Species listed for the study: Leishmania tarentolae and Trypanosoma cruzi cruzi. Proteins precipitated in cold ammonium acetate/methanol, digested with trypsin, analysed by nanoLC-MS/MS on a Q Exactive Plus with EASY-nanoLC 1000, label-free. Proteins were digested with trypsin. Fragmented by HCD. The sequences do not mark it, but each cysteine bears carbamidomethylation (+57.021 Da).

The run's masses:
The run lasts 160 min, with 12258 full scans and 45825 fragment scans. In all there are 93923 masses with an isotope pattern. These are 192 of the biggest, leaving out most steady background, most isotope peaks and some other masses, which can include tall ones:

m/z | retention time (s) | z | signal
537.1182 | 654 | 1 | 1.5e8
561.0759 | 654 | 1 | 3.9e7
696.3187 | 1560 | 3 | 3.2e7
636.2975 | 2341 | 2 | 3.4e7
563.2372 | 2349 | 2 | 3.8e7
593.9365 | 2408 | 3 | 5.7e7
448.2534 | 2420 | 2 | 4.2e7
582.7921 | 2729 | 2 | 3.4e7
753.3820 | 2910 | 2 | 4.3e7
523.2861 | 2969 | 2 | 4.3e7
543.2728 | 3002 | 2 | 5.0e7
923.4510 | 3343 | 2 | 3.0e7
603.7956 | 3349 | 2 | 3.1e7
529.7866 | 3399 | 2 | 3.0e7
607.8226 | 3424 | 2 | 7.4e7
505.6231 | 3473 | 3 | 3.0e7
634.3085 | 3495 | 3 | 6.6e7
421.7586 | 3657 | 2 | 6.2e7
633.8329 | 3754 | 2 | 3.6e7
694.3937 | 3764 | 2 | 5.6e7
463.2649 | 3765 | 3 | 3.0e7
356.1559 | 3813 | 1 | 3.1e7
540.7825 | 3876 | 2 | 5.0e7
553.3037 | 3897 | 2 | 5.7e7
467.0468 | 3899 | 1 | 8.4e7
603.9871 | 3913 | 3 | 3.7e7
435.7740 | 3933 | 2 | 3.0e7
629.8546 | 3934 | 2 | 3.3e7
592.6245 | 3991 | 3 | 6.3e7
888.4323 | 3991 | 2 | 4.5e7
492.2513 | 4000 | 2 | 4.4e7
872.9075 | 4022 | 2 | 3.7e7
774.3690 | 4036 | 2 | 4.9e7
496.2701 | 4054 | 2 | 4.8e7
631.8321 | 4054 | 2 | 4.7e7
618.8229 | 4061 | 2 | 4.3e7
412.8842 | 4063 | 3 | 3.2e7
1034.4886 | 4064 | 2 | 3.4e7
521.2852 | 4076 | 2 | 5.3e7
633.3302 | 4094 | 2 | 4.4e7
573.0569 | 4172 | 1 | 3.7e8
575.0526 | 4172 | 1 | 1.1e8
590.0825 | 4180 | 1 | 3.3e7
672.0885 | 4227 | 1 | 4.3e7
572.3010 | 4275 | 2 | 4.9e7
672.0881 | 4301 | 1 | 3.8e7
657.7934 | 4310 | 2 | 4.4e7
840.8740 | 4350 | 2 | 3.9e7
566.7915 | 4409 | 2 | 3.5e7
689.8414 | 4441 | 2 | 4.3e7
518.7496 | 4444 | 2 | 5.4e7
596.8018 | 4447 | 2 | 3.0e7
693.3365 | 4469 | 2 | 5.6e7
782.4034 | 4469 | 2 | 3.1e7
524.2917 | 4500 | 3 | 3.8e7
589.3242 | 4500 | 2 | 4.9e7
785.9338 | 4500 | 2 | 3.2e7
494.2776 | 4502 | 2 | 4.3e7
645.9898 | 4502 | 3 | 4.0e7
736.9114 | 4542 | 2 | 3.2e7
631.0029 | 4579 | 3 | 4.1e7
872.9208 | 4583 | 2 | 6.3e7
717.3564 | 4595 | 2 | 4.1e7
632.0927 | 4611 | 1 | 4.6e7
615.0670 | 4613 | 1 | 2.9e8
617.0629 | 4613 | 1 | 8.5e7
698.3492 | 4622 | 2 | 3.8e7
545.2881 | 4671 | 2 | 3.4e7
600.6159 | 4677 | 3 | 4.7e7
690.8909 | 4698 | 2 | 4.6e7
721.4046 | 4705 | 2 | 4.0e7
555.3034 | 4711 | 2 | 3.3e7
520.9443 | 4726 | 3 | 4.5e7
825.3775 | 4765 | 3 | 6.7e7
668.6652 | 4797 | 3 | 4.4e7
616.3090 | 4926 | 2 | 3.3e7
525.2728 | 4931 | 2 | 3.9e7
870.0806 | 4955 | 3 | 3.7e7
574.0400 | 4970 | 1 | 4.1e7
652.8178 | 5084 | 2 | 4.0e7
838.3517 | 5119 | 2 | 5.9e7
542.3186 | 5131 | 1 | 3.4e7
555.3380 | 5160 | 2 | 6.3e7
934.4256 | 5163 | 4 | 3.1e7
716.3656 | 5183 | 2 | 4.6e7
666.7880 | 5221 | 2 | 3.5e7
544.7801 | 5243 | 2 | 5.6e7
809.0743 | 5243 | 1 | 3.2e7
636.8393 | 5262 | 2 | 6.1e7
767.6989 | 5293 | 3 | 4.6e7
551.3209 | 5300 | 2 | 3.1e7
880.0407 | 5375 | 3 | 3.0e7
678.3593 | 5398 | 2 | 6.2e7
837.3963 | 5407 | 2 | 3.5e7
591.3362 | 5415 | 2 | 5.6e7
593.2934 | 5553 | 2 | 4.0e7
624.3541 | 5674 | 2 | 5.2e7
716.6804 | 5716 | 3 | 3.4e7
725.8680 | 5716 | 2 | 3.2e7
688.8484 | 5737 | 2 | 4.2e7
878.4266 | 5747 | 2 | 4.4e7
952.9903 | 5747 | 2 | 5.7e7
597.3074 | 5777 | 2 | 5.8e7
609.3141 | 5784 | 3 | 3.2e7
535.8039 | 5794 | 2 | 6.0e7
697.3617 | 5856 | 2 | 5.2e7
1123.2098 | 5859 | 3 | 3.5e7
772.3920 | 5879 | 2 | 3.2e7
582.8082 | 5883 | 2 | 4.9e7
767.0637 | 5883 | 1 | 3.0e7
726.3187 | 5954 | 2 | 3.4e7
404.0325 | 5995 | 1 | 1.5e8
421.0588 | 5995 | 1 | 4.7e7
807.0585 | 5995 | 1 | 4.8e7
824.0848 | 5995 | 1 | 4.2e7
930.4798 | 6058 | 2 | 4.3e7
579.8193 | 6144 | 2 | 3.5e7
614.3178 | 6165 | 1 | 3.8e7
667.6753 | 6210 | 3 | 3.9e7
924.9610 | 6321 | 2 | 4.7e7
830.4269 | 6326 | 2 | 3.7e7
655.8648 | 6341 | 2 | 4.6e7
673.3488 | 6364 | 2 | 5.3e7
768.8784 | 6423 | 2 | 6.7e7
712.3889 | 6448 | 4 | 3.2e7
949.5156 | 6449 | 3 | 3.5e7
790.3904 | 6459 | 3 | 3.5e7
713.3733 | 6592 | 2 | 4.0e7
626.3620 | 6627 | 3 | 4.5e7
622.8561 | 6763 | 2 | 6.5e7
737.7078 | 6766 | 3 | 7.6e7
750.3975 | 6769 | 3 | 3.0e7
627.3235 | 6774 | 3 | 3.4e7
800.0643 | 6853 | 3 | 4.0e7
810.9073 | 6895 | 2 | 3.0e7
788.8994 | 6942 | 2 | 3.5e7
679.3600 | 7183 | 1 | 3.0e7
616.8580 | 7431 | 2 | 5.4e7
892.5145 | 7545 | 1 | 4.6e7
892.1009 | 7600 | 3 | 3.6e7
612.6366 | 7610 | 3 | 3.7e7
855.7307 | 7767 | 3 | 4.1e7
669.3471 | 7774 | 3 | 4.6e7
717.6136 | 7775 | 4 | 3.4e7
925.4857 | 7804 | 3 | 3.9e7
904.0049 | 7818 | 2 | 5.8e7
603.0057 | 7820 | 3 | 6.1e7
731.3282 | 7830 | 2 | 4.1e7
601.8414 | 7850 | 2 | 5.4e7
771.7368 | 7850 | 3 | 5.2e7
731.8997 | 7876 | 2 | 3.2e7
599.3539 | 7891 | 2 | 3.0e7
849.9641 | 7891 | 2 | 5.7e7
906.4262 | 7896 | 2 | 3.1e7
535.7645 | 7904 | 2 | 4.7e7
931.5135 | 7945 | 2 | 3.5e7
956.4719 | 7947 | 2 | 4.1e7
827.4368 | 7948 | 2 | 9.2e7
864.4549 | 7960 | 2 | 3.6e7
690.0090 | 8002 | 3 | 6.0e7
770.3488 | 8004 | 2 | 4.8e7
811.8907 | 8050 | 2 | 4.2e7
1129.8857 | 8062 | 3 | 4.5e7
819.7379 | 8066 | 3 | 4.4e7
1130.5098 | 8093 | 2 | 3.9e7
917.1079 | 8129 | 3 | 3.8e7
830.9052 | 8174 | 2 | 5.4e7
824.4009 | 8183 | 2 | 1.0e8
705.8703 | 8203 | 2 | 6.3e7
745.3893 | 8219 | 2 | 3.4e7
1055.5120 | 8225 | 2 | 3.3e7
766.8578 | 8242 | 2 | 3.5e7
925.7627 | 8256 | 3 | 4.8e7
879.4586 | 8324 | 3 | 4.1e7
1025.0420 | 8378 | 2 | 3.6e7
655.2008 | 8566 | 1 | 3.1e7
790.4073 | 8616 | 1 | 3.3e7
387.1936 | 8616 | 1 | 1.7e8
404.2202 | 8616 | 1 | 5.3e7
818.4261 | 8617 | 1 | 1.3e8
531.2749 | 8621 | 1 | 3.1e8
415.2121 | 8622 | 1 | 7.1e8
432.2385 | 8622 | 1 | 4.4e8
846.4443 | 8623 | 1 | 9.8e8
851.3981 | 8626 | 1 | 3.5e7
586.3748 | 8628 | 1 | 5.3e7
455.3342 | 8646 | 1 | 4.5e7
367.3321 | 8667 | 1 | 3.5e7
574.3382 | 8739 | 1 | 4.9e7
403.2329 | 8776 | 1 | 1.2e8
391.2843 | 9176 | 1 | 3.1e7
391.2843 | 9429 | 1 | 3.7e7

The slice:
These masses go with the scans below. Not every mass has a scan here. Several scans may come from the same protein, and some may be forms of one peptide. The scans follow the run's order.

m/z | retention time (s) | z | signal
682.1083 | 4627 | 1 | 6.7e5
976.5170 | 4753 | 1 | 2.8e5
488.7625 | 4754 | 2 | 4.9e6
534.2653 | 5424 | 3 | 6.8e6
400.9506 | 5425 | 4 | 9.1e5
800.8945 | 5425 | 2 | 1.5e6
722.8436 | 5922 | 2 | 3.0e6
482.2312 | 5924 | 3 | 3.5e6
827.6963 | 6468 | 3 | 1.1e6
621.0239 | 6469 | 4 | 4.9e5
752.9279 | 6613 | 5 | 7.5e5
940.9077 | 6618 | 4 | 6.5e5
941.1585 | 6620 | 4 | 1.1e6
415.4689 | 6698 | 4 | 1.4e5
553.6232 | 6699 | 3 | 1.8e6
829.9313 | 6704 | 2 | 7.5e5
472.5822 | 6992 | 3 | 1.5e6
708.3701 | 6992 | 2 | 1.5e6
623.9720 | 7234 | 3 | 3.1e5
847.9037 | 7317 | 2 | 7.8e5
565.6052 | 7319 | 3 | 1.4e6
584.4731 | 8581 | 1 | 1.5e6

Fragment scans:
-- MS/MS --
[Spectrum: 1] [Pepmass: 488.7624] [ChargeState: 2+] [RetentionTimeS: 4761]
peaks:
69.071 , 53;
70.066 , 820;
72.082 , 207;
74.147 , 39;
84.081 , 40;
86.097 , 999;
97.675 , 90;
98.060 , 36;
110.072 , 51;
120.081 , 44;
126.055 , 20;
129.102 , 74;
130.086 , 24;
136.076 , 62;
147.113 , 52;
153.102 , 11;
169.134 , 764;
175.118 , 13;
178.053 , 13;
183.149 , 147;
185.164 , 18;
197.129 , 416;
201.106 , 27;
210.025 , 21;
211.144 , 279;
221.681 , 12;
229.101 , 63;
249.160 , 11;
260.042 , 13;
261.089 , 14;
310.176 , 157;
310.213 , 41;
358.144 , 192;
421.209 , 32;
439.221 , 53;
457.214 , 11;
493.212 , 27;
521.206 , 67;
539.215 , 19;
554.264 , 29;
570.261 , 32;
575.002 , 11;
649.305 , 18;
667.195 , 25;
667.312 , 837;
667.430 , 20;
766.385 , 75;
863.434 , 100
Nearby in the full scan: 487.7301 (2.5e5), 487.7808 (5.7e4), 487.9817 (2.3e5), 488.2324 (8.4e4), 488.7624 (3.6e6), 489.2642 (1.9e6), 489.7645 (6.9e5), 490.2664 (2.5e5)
Fragment annotation:
147.113	y1
310.176	y2
439.221	y3
570.261	y4
667.312	y5
766.385	y6
863.434	y7
211.144	b2
310.213	b3
129.102	y1-H2O
130.086	y1-NH3
421.209	y3-H2O
649.305	y5-H2O
183.149	a2
169.134	internal PV-CO
197.129	internal PV
201.106	internal PM-CO
229.101	internal PM
261.089	internal ME
358.144	internal PME
457.214	internal VPME
521.206	internal PMEY
554.264	internal PVPME
70.066	immonium P
72.082	immonium V
84.081	immonium K-NH3
86.097	immonium L/I
136.076	immonium Y
Proposed sequence: IPVPMEYK [99%]
Protein: Uncharacterized protein (LtaPh_3307201, A0A640KRR6)

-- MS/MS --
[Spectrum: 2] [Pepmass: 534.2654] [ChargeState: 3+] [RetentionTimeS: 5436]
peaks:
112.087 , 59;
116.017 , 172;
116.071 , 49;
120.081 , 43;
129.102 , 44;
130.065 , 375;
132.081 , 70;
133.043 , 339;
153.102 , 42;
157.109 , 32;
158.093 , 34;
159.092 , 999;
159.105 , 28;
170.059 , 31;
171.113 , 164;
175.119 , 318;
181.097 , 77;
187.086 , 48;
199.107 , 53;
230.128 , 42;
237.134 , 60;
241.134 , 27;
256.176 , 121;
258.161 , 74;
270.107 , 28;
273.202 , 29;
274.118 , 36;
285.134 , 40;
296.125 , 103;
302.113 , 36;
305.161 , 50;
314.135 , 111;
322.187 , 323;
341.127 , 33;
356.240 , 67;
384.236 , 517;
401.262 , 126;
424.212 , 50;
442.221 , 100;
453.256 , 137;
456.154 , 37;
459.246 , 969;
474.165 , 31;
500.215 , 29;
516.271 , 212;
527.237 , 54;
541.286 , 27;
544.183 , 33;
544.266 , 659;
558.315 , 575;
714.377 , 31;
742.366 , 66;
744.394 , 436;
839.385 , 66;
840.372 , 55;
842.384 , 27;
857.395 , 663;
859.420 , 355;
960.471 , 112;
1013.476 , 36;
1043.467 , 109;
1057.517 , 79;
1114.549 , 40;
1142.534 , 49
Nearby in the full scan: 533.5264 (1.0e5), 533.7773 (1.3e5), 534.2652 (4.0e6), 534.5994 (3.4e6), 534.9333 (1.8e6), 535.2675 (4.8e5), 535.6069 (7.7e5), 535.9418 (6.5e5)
Fragment annotation:
175.119	y1
322.187	y2
459.246	y3
230.128	y3²⁺
558.315	y4
744.394	y5
859.420	y6
960.471	y7
1057.517	y8
256.176	b2
384.236	b3
544.266	b4
742.366	b6
857.395	b7
1043.467	b8
1142.534	b9
157.109	y1-H2O
158.093	y1-NH3
305.161	y2-NH3
442.221	y3-NH3
541.286	y4-NH3
120.081	b2-NH3²⁺
527.237	b4-NH3
839.385	b7-H2O
840.372	b7-NH3
356.240	a3
516.271	a4
1114.549	a9
171.113	internal PT-CO
181.097	internal PT-H2O
199.107	internal PT
237.134	internal VH
274.118	internal DW-CO
285.134	internal HF
296.125	internal PTD-H2O
302.113	internal DW
314.135	internal PTD
474.165	internal CPTD
500.215	internal PTDW
112.087	immonium R-NH3
133.043	immonium C(cam)
159.092	immonium W
Proposed sequence: RVQCPTDWVHFR [99%]
Protein: Uncharacterized protein (LtaPh_3307201, A0A640KRR6)

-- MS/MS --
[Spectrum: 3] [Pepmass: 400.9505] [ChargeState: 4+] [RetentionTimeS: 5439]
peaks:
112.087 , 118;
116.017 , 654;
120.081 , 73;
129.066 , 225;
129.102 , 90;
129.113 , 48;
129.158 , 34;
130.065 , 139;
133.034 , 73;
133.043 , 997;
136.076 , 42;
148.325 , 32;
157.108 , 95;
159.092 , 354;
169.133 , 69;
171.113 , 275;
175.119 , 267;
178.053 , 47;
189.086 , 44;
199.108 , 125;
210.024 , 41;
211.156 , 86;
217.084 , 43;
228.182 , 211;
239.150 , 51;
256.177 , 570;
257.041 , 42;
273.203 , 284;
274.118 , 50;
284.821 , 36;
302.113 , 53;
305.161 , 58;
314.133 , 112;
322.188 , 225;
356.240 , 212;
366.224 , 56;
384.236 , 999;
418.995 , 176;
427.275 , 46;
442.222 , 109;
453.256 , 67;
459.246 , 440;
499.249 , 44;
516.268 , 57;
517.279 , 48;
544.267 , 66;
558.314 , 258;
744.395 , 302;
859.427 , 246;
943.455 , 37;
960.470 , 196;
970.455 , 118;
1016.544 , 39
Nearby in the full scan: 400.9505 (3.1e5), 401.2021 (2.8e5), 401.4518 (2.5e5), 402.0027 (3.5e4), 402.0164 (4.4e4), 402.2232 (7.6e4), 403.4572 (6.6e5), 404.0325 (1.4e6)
The same neutral mass as scan 2, at another charge and at about the same time. Shared peaks include scan 2's b4, y1, y2, y3, y4, y5, y6 and y7.
Fragment annotation:
175.119	y1
322.188	y2
459.246	y3
558.314	y4
744.395	y5
859.427	y6
960.470	y7
256.177	b2
384.236	b3
544.267	b4
157.108	y1-H2O
305.161	y2-NH3
442.222	y3-NH3
239.150	b2-NH3
120.081	b2-NH3²⁺
366.224	b3-H2O
129.113	a1
228.182	a2
356.240	a3
516.268	a4
171.113	internal PT-CO
199.108	internal PT
274.118	internal DW-CO
302.113	internal DW
314.133	internal PTD
112.087	immonium R-NH3
133.043	immonium C(cam)
159.092	immonium W
Proposed sequence: RVQCPTDWVHFR [99%]
Protein: Uncharacterized protein (LtaPh_3307201, A0A640KRR6)

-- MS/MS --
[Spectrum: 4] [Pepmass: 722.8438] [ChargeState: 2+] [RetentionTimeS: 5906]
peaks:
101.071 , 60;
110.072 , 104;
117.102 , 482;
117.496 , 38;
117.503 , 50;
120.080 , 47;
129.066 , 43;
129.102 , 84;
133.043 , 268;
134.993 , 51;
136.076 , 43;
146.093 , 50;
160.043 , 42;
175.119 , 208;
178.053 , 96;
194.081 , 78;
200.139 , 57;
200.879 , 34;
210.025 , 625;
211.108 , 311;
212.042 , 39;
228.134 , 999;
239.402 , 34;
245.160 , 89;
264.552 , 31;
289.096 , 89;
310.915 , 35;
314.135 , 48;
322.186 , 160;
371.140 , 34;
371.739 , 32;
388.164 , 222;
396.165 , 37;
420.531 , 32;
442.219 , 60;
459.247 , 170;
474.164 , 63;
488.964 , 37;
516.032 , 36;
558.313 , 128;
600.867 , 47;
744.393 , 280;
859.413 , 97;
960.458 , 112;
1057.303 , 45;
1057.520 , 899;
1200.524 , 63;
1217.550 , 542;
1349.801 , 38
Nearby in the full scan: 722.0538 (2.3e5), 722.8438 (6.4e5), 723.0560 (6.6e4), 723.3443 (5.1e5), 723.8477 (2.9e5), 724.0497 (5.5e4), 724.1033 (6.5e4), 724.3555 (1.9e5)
Compared with scan 3, the neutral mass is about 156.10 Da lighter. The peaks in common include scan 3's y1, y2, y3, y4, y5, y6 and y7. Moved by the same mass: scan 3's b3 to 228.134 (b2 here), b4 to 388.164 (b3 here).
Fragment annotation:
175.119	y1
322.186	y2
459.247	y3
558.313	y4
744.393	y5
859.413	y6
960.458	y7
1057.520	y8
1217.550	y9
228.134	b2
388.164	b3
442.219	y3-NH3
1200.524	y9-NH3
211.108	b2-NH3
371.140	b3-NH3
200.139	a2
289.096	internal QC
314.135	internal PTD
474.164	internal CPTD
101.071	immonium Q
110.072	immonium H
120.080	immonium F
133.043	immonium C(cam)
Proposed sequence: VQCPTDWVHFR [99%]
Protein: Uncharacterized protein (LtaPh_3307201, A0A640KRR6)

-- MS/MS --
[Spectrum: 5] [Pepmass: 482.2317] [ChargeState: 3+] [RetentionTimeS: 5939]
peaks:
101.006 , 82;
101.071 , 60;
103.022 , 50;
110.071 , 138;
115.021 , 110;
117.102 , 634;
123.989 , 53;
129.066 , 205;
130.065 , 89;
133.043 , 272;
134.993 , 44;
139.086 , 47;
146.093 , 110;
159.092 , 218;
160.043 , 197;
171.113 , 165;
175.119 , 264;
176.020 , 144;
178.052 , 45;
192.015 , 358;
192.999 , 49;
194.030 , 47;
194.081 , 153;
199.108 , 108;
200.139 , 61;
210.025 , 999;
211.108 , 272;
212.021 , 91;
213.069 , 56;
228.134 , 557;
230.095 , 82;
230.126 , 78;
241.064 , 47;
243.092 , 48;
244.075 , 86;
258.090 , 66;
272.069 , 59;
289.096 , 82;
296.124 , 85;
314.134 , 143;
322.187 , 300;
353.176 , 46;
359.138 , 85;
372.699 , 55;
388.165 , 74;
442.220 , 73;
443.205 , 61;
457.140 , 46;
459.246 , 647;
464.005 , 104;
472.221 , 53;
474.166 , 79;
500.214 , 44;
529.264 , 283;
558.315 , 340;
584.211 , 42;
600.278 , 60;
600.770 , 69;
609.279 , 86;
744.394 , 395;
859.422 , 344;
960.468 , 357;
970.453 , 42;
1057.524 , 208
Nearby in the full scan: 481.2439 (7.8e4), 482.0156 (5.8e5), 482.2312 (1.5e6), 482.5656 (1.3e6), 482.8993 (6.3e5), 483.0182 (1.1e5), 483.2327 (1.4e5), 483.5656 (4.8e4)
Same neutral mass as scan 4, at another charge. Shared peaks include that scan's y1, y2, y3, y4, y5, y6, y7 and y8.
Fragment annotation:
175.119	y1
322.187	y2
459.246	y3
230.126	y3²⁺
558.315	y4
744.394	y5
372.699	y5²⁺
859.422	y6
960.468	y7
1057.524	y8
529.264	y8²⁺
353.176	y8³⁺
609.279	y9²⁺
228.134	b2
388.165	b3
442.220	y3-NH3
472.221	y7-NH3²⁺
600.278	y9-H2O²⁺
600.770	y9-NH3²⁺
211.108	b2-NH3
200.139	a2
171.113	internal PT-CO
199.108	internal PT
230.095	internal CP-CO
258.090	internal CP
289.096	internal QC
296.124	internal PTD-H2O
314.134	internal PTD
359.138	internal CPT
474.166	internal CPTD
500.214	internal PTDW
101.071	immonium Q
110.071	immonium H
133.043	immonium C(cam)
159.092	immonium W
Proposed sequence: VQCPTDWVHFR [99%]
Protein: Uncharacterized protein (LtaPh_3307201, A0A640KRR6)

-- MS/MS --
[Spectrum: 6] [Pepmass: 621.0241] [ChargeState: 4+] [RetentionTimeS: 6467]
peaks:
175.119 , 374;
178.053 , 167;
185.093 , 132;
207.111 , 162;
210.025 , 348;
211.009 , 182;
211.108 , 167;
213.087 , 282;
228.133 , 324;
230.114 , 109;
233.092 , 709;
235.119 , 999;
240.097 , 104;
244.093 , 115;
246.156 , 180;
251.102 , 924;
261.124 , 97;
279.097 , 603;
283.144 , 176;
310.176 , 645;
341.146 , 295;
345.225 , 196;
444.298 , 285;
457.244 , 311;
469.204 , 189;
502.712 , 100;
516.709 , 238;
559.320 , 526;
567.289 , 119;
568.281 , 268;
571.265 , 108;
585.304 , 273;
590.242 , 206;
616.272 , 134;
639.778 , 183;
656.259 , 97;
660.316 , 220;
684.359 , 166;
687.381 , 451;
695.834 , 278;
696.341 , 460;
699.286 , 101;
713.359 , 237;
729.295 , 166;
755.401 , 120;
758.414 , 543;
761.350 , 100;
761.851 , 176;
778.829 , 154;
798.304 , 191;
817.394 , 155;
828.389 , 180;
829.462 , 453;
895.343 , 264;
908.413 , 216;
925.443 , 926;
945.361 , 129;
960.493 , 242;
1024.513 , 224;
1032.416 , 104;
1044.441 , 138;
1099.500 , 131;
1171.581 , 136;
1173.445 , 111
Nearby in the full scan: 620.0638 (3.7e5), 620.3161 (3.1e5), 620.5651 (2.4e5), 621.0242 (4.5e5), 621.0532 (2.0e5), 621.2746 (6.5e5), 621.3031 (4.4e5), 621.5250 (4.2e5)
Fragment annotation:
310.176	y2
457.244	y3
585.304	y4
713.359	y5
828.389	y6
925.443	y7
1024.513	y8
1171.581	y9
279.097	b2
699.286	b5
1173.445	b9
729.295	b11²⁺
778.829	b12²⁺
590.242	b14³⁺
567.289	y4-H2O
568.281	y4-NH3
696.341	y5-NH3
908.413	y7-NH3
341.146	b5-H2O²⁺
251.102	a2
469.204	internal PDQQ
616.272	internal PDQQF
Proposed sequence: YDPHWECNAHFVPDQQFYK [99%]
Protein: Uncharacterized protein (LtaPh_3307201, A0A640KRR6)

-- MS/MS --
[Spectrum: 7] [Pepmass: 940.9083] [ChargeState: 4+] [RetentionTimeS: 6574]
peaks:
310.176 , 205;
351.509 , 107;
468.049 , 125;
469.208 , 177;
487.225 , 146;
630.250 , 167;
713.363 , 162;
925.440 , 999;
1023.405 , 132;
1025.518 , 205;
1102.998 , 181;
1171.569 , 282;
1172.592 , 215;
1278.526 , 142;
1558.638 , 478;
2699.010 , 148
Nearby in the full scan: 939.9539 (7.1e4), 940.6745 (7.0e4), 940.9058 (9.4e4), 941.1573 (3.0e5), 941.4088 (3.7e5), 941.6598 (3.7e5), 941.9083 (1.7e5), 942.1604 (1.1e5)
Relative to scan 6, the neutral mass is about 1279.54 Da heavier. The peaks in common include scan 6's y2, y5, y7 and y9. Shifted by that mass: scan 6's b2 to 1558.638 (b12 here).
Fragment annotation:
310.176	y2
713.363	y5
925.440	y7
1171.569	y9
630.250	b5
1023.405	b8
1558.638	b12
Proposed sequence: YVDHDTYEEKYDPHWECNAHFVPDQQFYK [90%]
Protein: Uncharacterized protein (LtaPh_3307201, A0A640KRR6)

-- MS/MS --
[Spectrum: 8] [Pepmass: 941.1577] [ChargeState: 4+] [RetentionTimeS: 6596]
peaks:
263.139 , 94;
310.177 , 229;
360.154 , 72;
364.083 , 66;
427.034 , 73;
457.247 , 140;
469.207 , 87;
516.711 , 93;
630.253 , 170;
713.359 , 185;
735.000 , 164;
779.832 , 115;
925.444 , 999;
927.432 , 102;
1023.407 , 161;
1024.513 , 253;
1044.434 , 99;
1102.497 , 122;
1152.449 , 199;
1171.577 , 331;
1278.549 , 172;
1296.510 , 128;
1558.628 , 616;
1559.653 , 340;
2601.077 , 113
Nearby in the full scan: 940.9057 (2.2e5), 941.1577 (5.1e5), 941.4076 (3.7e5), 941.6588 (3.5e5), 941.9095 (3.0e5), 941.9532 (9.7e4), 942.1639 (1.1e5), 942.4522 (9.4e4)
Fragment annotation:
310.177	y2
457.247	y3
713.359	y5
925.444	y7
1024.513	y8
1171.577	y9
735.000	y17³⁺
263.139	b2
630.253	b5
1023.407	b8
1152.449	b9
1558.628	b12
779.832	b12²⁺
360.154	b3-H2O
469.207	internal PDQQ
Proposed sequence: YVDHDTYEEKYDPHWECNAHFVPDQQFYK picked at isotope +1 [70%]; YVDHDTYEEKYDPHWECN(deam)AHFVPDQQFYK [15%]
Protein: Uncharacterized protein (LtaPh_3307201, A0A640KRR6)

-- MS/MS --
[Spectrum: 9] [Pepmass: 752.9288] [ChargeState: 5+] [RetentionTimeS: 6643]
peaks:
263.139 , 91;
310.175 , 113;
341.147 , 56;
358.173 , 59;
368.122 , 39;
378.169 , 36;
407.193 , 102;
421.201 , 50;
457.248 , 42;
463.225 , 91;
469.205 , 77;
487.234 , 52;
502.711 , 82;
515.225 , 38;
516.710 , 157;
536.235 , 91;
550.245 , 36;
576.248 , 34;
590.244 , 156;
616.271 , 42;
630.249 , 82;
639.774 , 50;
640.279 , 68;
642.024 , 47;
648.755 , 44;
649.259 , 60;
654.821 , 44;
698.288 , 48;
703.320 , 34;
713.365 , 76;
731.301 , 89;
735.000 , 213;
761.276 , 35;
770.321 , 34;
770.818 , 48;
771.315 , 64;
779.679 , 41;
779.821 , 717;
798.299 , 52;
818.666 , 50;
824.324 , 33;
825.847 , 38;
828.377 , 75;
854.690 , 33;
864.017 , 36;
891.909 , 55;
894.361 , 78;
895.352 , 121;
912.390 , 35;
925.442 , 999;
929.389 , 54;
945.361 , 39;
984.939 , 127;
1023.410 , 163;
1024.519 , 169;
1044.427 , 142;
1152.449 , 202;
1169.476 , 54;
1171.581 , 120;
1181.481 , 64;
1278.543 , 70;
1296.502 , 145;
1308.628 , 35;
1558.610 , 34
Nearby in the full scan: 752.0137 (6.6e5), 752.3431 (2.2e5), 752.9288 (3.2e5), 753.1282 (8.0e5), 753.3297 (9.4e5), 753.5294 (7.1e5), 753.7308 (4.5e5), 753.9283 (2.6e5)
The same neutral mass as scan 7, in a different charge state. The peaks in common include that scan's b5, b8, b12, y2, y5, y7 and y9.
Fragment annotation:
310.175	y2
457.248	y3
713.365	y5
828.377	y6
925.442	y7
463.225	y7²⁺
1024.519	y8
1171.581	y9
1308.628	y10
654.821	y10²⁺
891.909	y14²⁺
984.939	y15²⁺
735.000	y17³⁺
263.139	b2
378.169	b3
515.225	b4
630.249	b5
731.301	b6
894.361	b7
1023.410	b8
1152.449	b9
1558.610	b12
779.821	b12²⁺
864.017	b20³⁺
770.818	b12-H2O²⁺
771.315	b12-NH3²⁺
487.234	a4
341.147	internal PDQ
368.122	internal DHD
407.193	internal KYD
421.201	internal PHW
469.205	internal PDQQ
536.235	internal EKYD
550.245	internal PHWE
616.271	internal PDQQF
Proposed sequence: YVDHDTYEEKYDPHWECNAHFVPDQQFYK [99%]
Protein: Uncharacterized protein (LtaPh_3307201, A0A640KRR6)

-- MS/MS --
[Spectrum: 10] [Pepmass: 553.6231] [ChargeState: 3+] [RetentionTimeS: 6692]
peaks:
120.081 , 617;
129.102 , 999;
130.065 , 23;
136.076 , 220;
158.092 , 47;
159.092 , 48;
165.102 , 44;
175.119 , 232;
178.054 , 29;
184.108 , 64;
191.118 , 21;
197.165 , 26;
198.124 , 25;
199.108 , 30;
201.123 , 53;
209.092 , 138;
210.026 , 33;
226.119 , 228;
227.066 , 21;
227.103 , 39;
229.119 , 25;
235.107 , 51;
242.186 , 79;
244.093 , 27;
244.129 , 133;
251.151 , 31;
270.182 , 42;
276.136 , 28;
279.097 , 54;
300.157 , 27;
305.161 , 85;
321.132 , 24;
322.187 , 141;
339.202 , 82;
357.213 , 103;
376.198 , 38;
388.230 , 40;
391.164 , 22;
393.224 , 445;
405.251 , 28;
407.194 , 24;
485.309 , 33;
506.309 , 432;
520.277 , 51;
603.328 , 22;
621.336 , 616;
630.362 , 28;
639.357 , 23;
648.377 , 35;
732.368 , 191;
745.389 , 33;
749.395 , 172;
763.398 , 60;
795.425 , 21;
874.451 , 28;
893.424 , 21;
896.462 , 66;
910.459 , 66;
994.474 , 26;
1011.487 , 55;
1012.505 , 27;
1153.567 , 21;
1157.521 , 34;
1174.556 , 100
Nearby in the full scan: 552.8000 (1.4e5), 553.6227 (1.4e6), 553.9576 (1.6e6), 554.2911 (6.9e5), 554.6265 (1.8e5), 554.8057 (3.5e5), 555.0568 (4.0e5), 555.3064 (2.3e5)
Fragment annotation:
175.119	y1
322.187	y2
393.224	y3
506.309	y4
621.336	y5
749.395	y6
896.462	y7
1011.487	y8
1174.556	y9
244.129	b2
357.213	b3
485.309	b4
648.377	b5
763.398	b6
910.459	b7
158.092	y1-NH3
305.161	y2-NH3
376.198	y3-NH3
603.328	y5-H2O
732.368	y6-NH3
1157.521	y9-NH3
226.119	b2-H2O
227.103	b2-NH3
339.202	b3-H2O
630.362	b5-H2O
745.389	b6-H2O
201.123	internal DL-CO
229.119	internal DL
242.186	internal KL
244.093	internal QD
276.136	internal FQ
279.097	internal YD
300.157	internal DLA
391.164	internal DFQ
405.251	internal LKY
407.194	internal KYD
520.277	internal LKYD
120.081	immonium F
136.076	immonium Y
Proposed sequence: DKLKYDFQDLAFR [99%]
Protein: Uncharacterized protein (LtaPh_3307201, A0A640KRR6)

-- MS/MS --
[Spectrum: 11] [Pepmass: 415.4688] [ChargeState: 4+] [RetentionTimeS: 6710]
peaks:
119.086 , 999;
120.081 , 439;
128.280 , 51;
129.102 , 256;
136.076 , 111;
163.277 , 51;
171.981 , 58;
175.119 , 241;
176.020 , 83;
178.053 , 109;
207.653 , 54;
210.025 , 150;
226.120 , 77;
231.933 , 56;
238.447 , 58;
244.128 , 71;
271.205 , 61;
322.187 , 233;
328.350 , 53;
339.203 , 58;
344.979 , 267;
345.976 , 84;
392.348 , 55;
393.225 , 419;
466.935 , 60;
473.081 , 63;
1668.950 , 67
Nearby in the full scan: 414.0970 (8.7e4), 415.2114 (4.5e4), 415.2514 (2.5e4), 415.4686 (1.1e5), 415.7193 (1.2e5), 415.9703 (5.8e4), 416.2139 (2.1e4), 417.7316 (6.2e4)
The same neutral mass as scan 10, in a different charge state and at about the same time. Shared peaks include that scan's b2, y1, y2 and y3.
Fragment annotation:
175.119	y1
322.187	y2
393.225	y3
244.128	b2
226.120	b2-H2O
339.203	b3-H2O
120.081	immonium F
136.076	immonium Y
Proposed sequence: DKLKYDFQDLAFR [90%]
Protein: Uncharacterized protein (LtaPh_3307201, A0A640KRR6)

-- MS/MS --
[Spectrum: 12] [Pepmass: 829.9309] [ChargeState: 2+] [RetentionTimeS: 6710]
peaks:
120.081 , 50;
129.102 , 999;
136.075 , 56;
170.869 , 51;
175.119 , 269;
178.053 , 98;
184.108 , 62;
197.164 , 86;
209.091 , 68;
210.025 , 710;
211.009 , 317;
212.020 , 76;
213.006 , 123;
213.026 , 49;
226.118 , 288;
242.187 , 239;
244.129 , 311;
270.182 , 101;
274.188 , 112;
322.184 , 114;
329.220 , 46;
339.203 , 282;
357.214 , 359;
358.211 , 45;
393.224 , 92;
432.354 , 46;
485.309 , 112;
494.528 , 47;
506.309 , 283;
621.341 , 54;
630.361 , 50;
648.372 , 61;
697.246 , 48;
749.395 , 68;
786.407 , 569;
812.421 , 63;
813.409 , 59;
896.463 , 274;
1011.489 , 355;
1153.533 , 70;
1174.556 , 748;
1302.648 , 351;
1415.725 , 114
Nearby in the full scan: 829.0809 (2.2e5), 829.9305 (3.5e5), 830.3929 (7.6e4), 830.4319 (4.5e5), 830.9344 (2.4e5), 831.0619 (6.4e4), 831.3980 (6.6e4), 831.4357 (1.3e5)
Same neutral mass as scan 10, in a different charge state and at about the same time. The peaks in common include that scan's y2, y3, y4, y5, y6, y7, y8 and y9.
Fragment annotation:
175.119	y1
322.184	y2
393.224	y3
506.309	y4
621.341	y5
749.395	y6
896.463	y7
1011.489	y8
1174.556	y9
1302.648	y10
1415.725	y11
244.129	b2
357.214	b3
485.309	b4
648.372	b5
226.118	b2-H2O
339.203	b3-H2O
630.361	b5-H2O
329.220	a3
242.187	internal KL
120.081	immonium F
136.075	immonium Y
Proposed sequence: DKLKYDFQDLAFR [99%]
Protein: Uncharacterized protein (LtaPh_3307201, A0A640KRR6)

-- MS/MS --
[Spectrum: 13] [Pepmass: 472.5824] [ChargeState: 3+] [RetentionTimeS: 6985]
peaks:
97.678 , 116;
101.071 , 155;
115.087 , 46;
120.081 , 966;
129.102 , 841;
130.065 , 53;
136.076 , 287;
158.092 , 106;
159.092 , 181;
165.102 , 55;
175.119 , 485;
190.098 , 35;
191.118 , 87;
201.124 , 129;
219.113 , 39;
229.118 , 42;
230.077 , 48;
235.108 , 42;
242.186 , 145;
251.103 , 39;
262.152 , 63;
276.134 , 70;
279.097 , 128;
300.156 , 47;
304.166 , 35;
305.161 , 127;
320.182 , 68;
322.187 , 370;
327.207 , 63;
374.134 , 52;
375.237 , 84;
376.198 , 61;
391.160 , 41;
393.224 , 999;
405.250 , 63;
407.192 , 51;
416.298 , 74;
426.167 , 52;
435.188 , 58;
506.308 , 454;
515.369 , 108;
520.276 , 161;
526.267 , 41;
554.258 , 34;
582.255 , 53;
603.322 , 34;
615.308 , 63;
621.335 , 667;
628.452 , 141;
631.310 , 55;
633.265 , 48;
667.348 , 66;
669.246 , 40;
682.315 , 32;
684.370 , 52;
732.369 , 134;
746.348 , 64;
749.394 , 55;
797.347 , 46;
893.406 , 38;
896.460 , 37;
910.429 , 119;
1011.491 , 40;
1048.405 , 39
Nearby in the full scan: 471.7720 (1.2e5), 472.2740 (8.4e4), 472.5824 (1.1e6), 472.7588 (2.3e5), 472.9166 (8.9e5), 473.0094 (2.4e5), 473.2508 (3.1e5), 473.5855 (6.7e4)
Compared with scan 11, the neutral mass is about 243.12 Da lighter. The peaks in common include scan 11's y1, y2 and y3.
Fragment annotation:
175.119	y1
322.187	y2
393.224	y3
506.308	y4
621.335	y5
749.394	y6
896.460	y7
1011.491	y8
242.186	b2
405.250	b3
520.276	b4
667.348	b5
910.429	b7
158.092	y1-NH3
305.161	y2-NH3
376.198	y3-NH3
603.322	y5-H2O
732.369	y6-NH3
893.406	b7-NH3
191.118	internal AF-CO
201.124	internal DL-CO
219.113	internal AF
229.118	internal DL
251.103	internal YD-CO
276.134	internal FQ
279.097	internal YD
300.156	internal DLA
391.160	internal DFQ
407.192	internal KYD
426.167	internal YDF
554.258	internal KYDF
101.071	immonium Q
120.081	immonium F
136.076	immonium Y
Proposed sequence: LKYDFQDLAFR [98%]
Protein: Uncharacterized protein (LtaPh_3307201, A0A640KRR6)

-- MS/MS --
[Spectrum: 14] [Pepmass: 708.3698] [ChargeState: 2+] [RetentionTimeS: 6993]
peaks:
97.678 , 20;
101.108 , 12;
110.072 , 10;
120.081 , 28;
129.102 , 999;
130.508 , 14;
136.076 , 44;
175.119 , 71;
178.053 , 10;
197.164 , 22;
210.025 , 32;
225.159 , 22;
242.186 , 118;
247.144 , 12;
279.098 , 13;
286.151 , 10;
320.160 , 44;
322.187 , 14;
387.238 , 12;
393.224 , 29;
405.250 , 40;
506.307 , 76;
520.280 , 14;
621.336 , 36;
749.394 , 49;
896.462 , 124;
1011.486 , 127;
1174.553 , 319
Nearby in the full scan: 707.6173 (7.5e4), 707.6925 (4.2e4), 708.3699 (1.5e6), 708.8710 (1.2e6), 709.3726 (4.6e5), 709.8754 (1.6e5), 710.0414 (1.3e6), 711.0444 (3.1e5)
The same neutral mass as scan 13, in a different charge state and at about the same time. The peaks in common include scan 13's y1, y2, y3, y4, y5, y6, y7 and y8.
Fragment annotation:
175.119	y1
322.187	y2
393.224	y3
506.307	y4
621.336	y5
749.394	y6
896.462	y7
1011.486	y8
1174.553	y9
242.186	b2
405.250	b3
520.280	b4
225.159	b2-NH3
387.238	b3-H2O
279.098	internal YD
101.108	immonium K
120.081	immonium F
136.076	immonium Y
Proposed sequence: LKYDFQDLAFR [99%]
Protein: Uncharacterized protein (LtaPh_3307201, A0A640KRR6)

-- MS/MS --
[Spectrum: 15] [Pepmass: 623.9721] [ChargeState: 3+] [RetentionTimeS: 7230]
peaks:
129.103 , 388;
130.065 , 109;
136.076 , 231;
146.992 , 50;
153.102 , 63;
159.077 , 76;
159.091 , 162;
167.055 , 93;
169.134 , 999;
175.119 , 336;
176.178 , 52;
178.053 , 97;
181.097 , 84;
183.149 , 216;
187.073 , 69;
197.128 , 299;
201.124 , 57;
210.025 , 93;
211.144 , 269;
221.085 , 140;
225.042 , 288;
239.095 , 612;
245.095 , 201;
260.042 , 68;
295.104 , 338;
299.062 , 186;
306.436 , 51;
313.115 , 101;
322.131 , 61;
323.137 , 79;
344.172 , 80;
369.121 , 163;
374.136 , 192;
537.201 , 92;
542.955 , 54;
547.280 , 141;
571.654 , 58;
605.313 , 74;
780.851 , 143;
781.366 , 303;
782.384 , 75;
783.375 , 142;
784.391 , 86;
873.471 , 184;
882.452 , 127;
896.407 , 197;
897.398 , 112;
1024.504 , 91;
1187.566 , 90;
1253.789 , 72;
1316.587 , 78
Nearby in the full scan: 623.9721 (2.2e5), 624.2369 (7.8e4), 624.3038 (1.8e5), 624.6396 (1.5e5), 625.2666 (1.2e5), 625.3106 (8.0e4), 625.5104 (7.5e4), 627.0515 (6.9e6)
Fragment annotation:
175.119	y1
547.280	y3
896.407	y6
1024.504	y7
1187.566	y8
780.851	y11²⁺
211.144	b2
344.172	y2-NH3
183.149	a2
374.136	internal PM(ox)E
537.201	internal PM(ox)EY
136.076	immonium Y
159.091	immonium W
Proposed sequence: IPVPM(ox)EYKDAYWWR [99%]
Protein: Uncharacterized protein (LtaPh_3307201, A0A640KRR6)

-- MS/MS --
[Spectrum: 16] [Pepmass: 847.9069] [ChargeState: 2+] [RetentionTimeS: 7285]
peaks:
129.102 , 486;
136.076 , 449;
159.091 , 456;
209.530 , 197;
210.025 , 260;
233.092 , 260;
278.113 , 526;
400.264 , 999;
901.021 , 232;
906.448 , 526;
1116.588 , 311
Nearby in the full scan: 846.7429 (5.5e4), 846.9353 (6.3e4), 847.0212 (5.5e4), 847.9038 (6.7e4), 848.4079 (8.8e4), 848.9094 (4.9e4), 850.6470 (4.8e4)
Fragment annotation:
400.264	y3
906.448	y7
1116.588	y9
278.113	b2
129.102	y1-H2O
136.076	immonium Y
159.091	immonium W
Proposed sequence: YNWDPLPMYDPRK [90%]
Protein: Uncharacterized protein (LtaPh_3307201, A0A640KRR6)

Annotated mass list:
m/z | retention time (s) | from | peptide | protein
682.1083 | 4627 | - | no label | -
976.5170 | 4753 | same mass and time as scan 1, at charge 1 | IPVPMEYK | Uncharacterized protein (A0A640KRR6)
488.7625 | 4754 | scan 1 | IPVPMEYK | Uncharacterized protein (A0A640KRR6)
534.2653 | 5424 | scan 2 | RVQCPTDWVHFR | Uncharacterized protein (A0A640KRR6)
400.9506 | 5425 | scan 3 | RVQCPTDWVHFR | Uncharacterized protein (A0A640KRR6)
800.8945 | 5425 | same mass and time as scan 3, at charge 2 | RVQCPTDWVHFR | Uncharacterized protein (A0A640KRR6)
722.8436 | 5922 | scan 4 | VQCPTDWVHFR | Uncharacterized protein (A0A640KRR6)
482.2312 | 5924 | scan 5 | VQCPTDWVHFR | Uncharacterized protein (A0A640KRR6)
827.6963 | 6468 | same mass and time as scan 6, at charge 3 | YDPHWECNAHFVPDQQFYK | Uncharacterized protein (A0A640KRR6)
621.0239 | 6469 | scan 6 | YDPHWECNAHFVPDQQFYK | Uncharacterized protein (A0A640KRR6)
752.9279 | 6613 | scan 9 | YVDHDTYEEKYDPHWECNAHFVPDQQFYK | Uncharacterized protein (A0A640KRR6)
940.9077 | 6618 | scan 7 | YVDHDTYEEKYDPHWECNAHFVPDQQFYK | Uncharacterized protein (A0A640KRR6)
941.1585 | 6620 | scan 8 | YVDHDTYEEKYDPHWECNAHFVPDQQFYK picked at isotope +1 (uncertain) | Uncharacterized protein (A0A640KRR6)
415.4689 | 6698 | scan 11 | DKLKYDFQDLAFR | Uncharacterized protein (A0A640KRR6)
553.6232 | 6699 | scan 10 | DKLKYDFQDLAFR | Uncharacterized protein (A0A640KRR6)
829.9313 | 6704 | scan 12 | DKLKYDFQDLAFR | Uncharacterized protein (A0A640KRR6)
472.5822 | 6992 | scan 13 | LKYDFQDLAFR | Uncharacterized protein (A0A640KRR6)
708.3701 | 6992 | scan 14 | LKYDFQDLAFR | Uncharacterized protein (A0A640KRR6)
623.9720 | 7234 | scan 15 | IPVPM(ox)EYKDAYWWR | Uncharacterized protein (A0A640KRR6)
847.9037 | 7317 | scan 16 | YNWDPLPMYDPRK | Uncharacterized protein (A0A640KRR6)
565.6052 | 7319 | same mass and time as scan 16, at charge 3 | YNWDPLPMYDPRK | Uncharacterized protein (A0A640KRR6)
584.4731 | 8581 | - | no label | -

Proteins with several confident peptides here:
- Scans 1, 2, 3, 4, 5, 6, 7, 8, 9, 10, 11, 12, 13, 14, 15 and 16: 9 peptides of Uncharacterized protein (LtaPh_3307201, A0A640KRR6). These scans cover residues 38-50, 57-99, 105-116 and 121-133 of its 152 residues.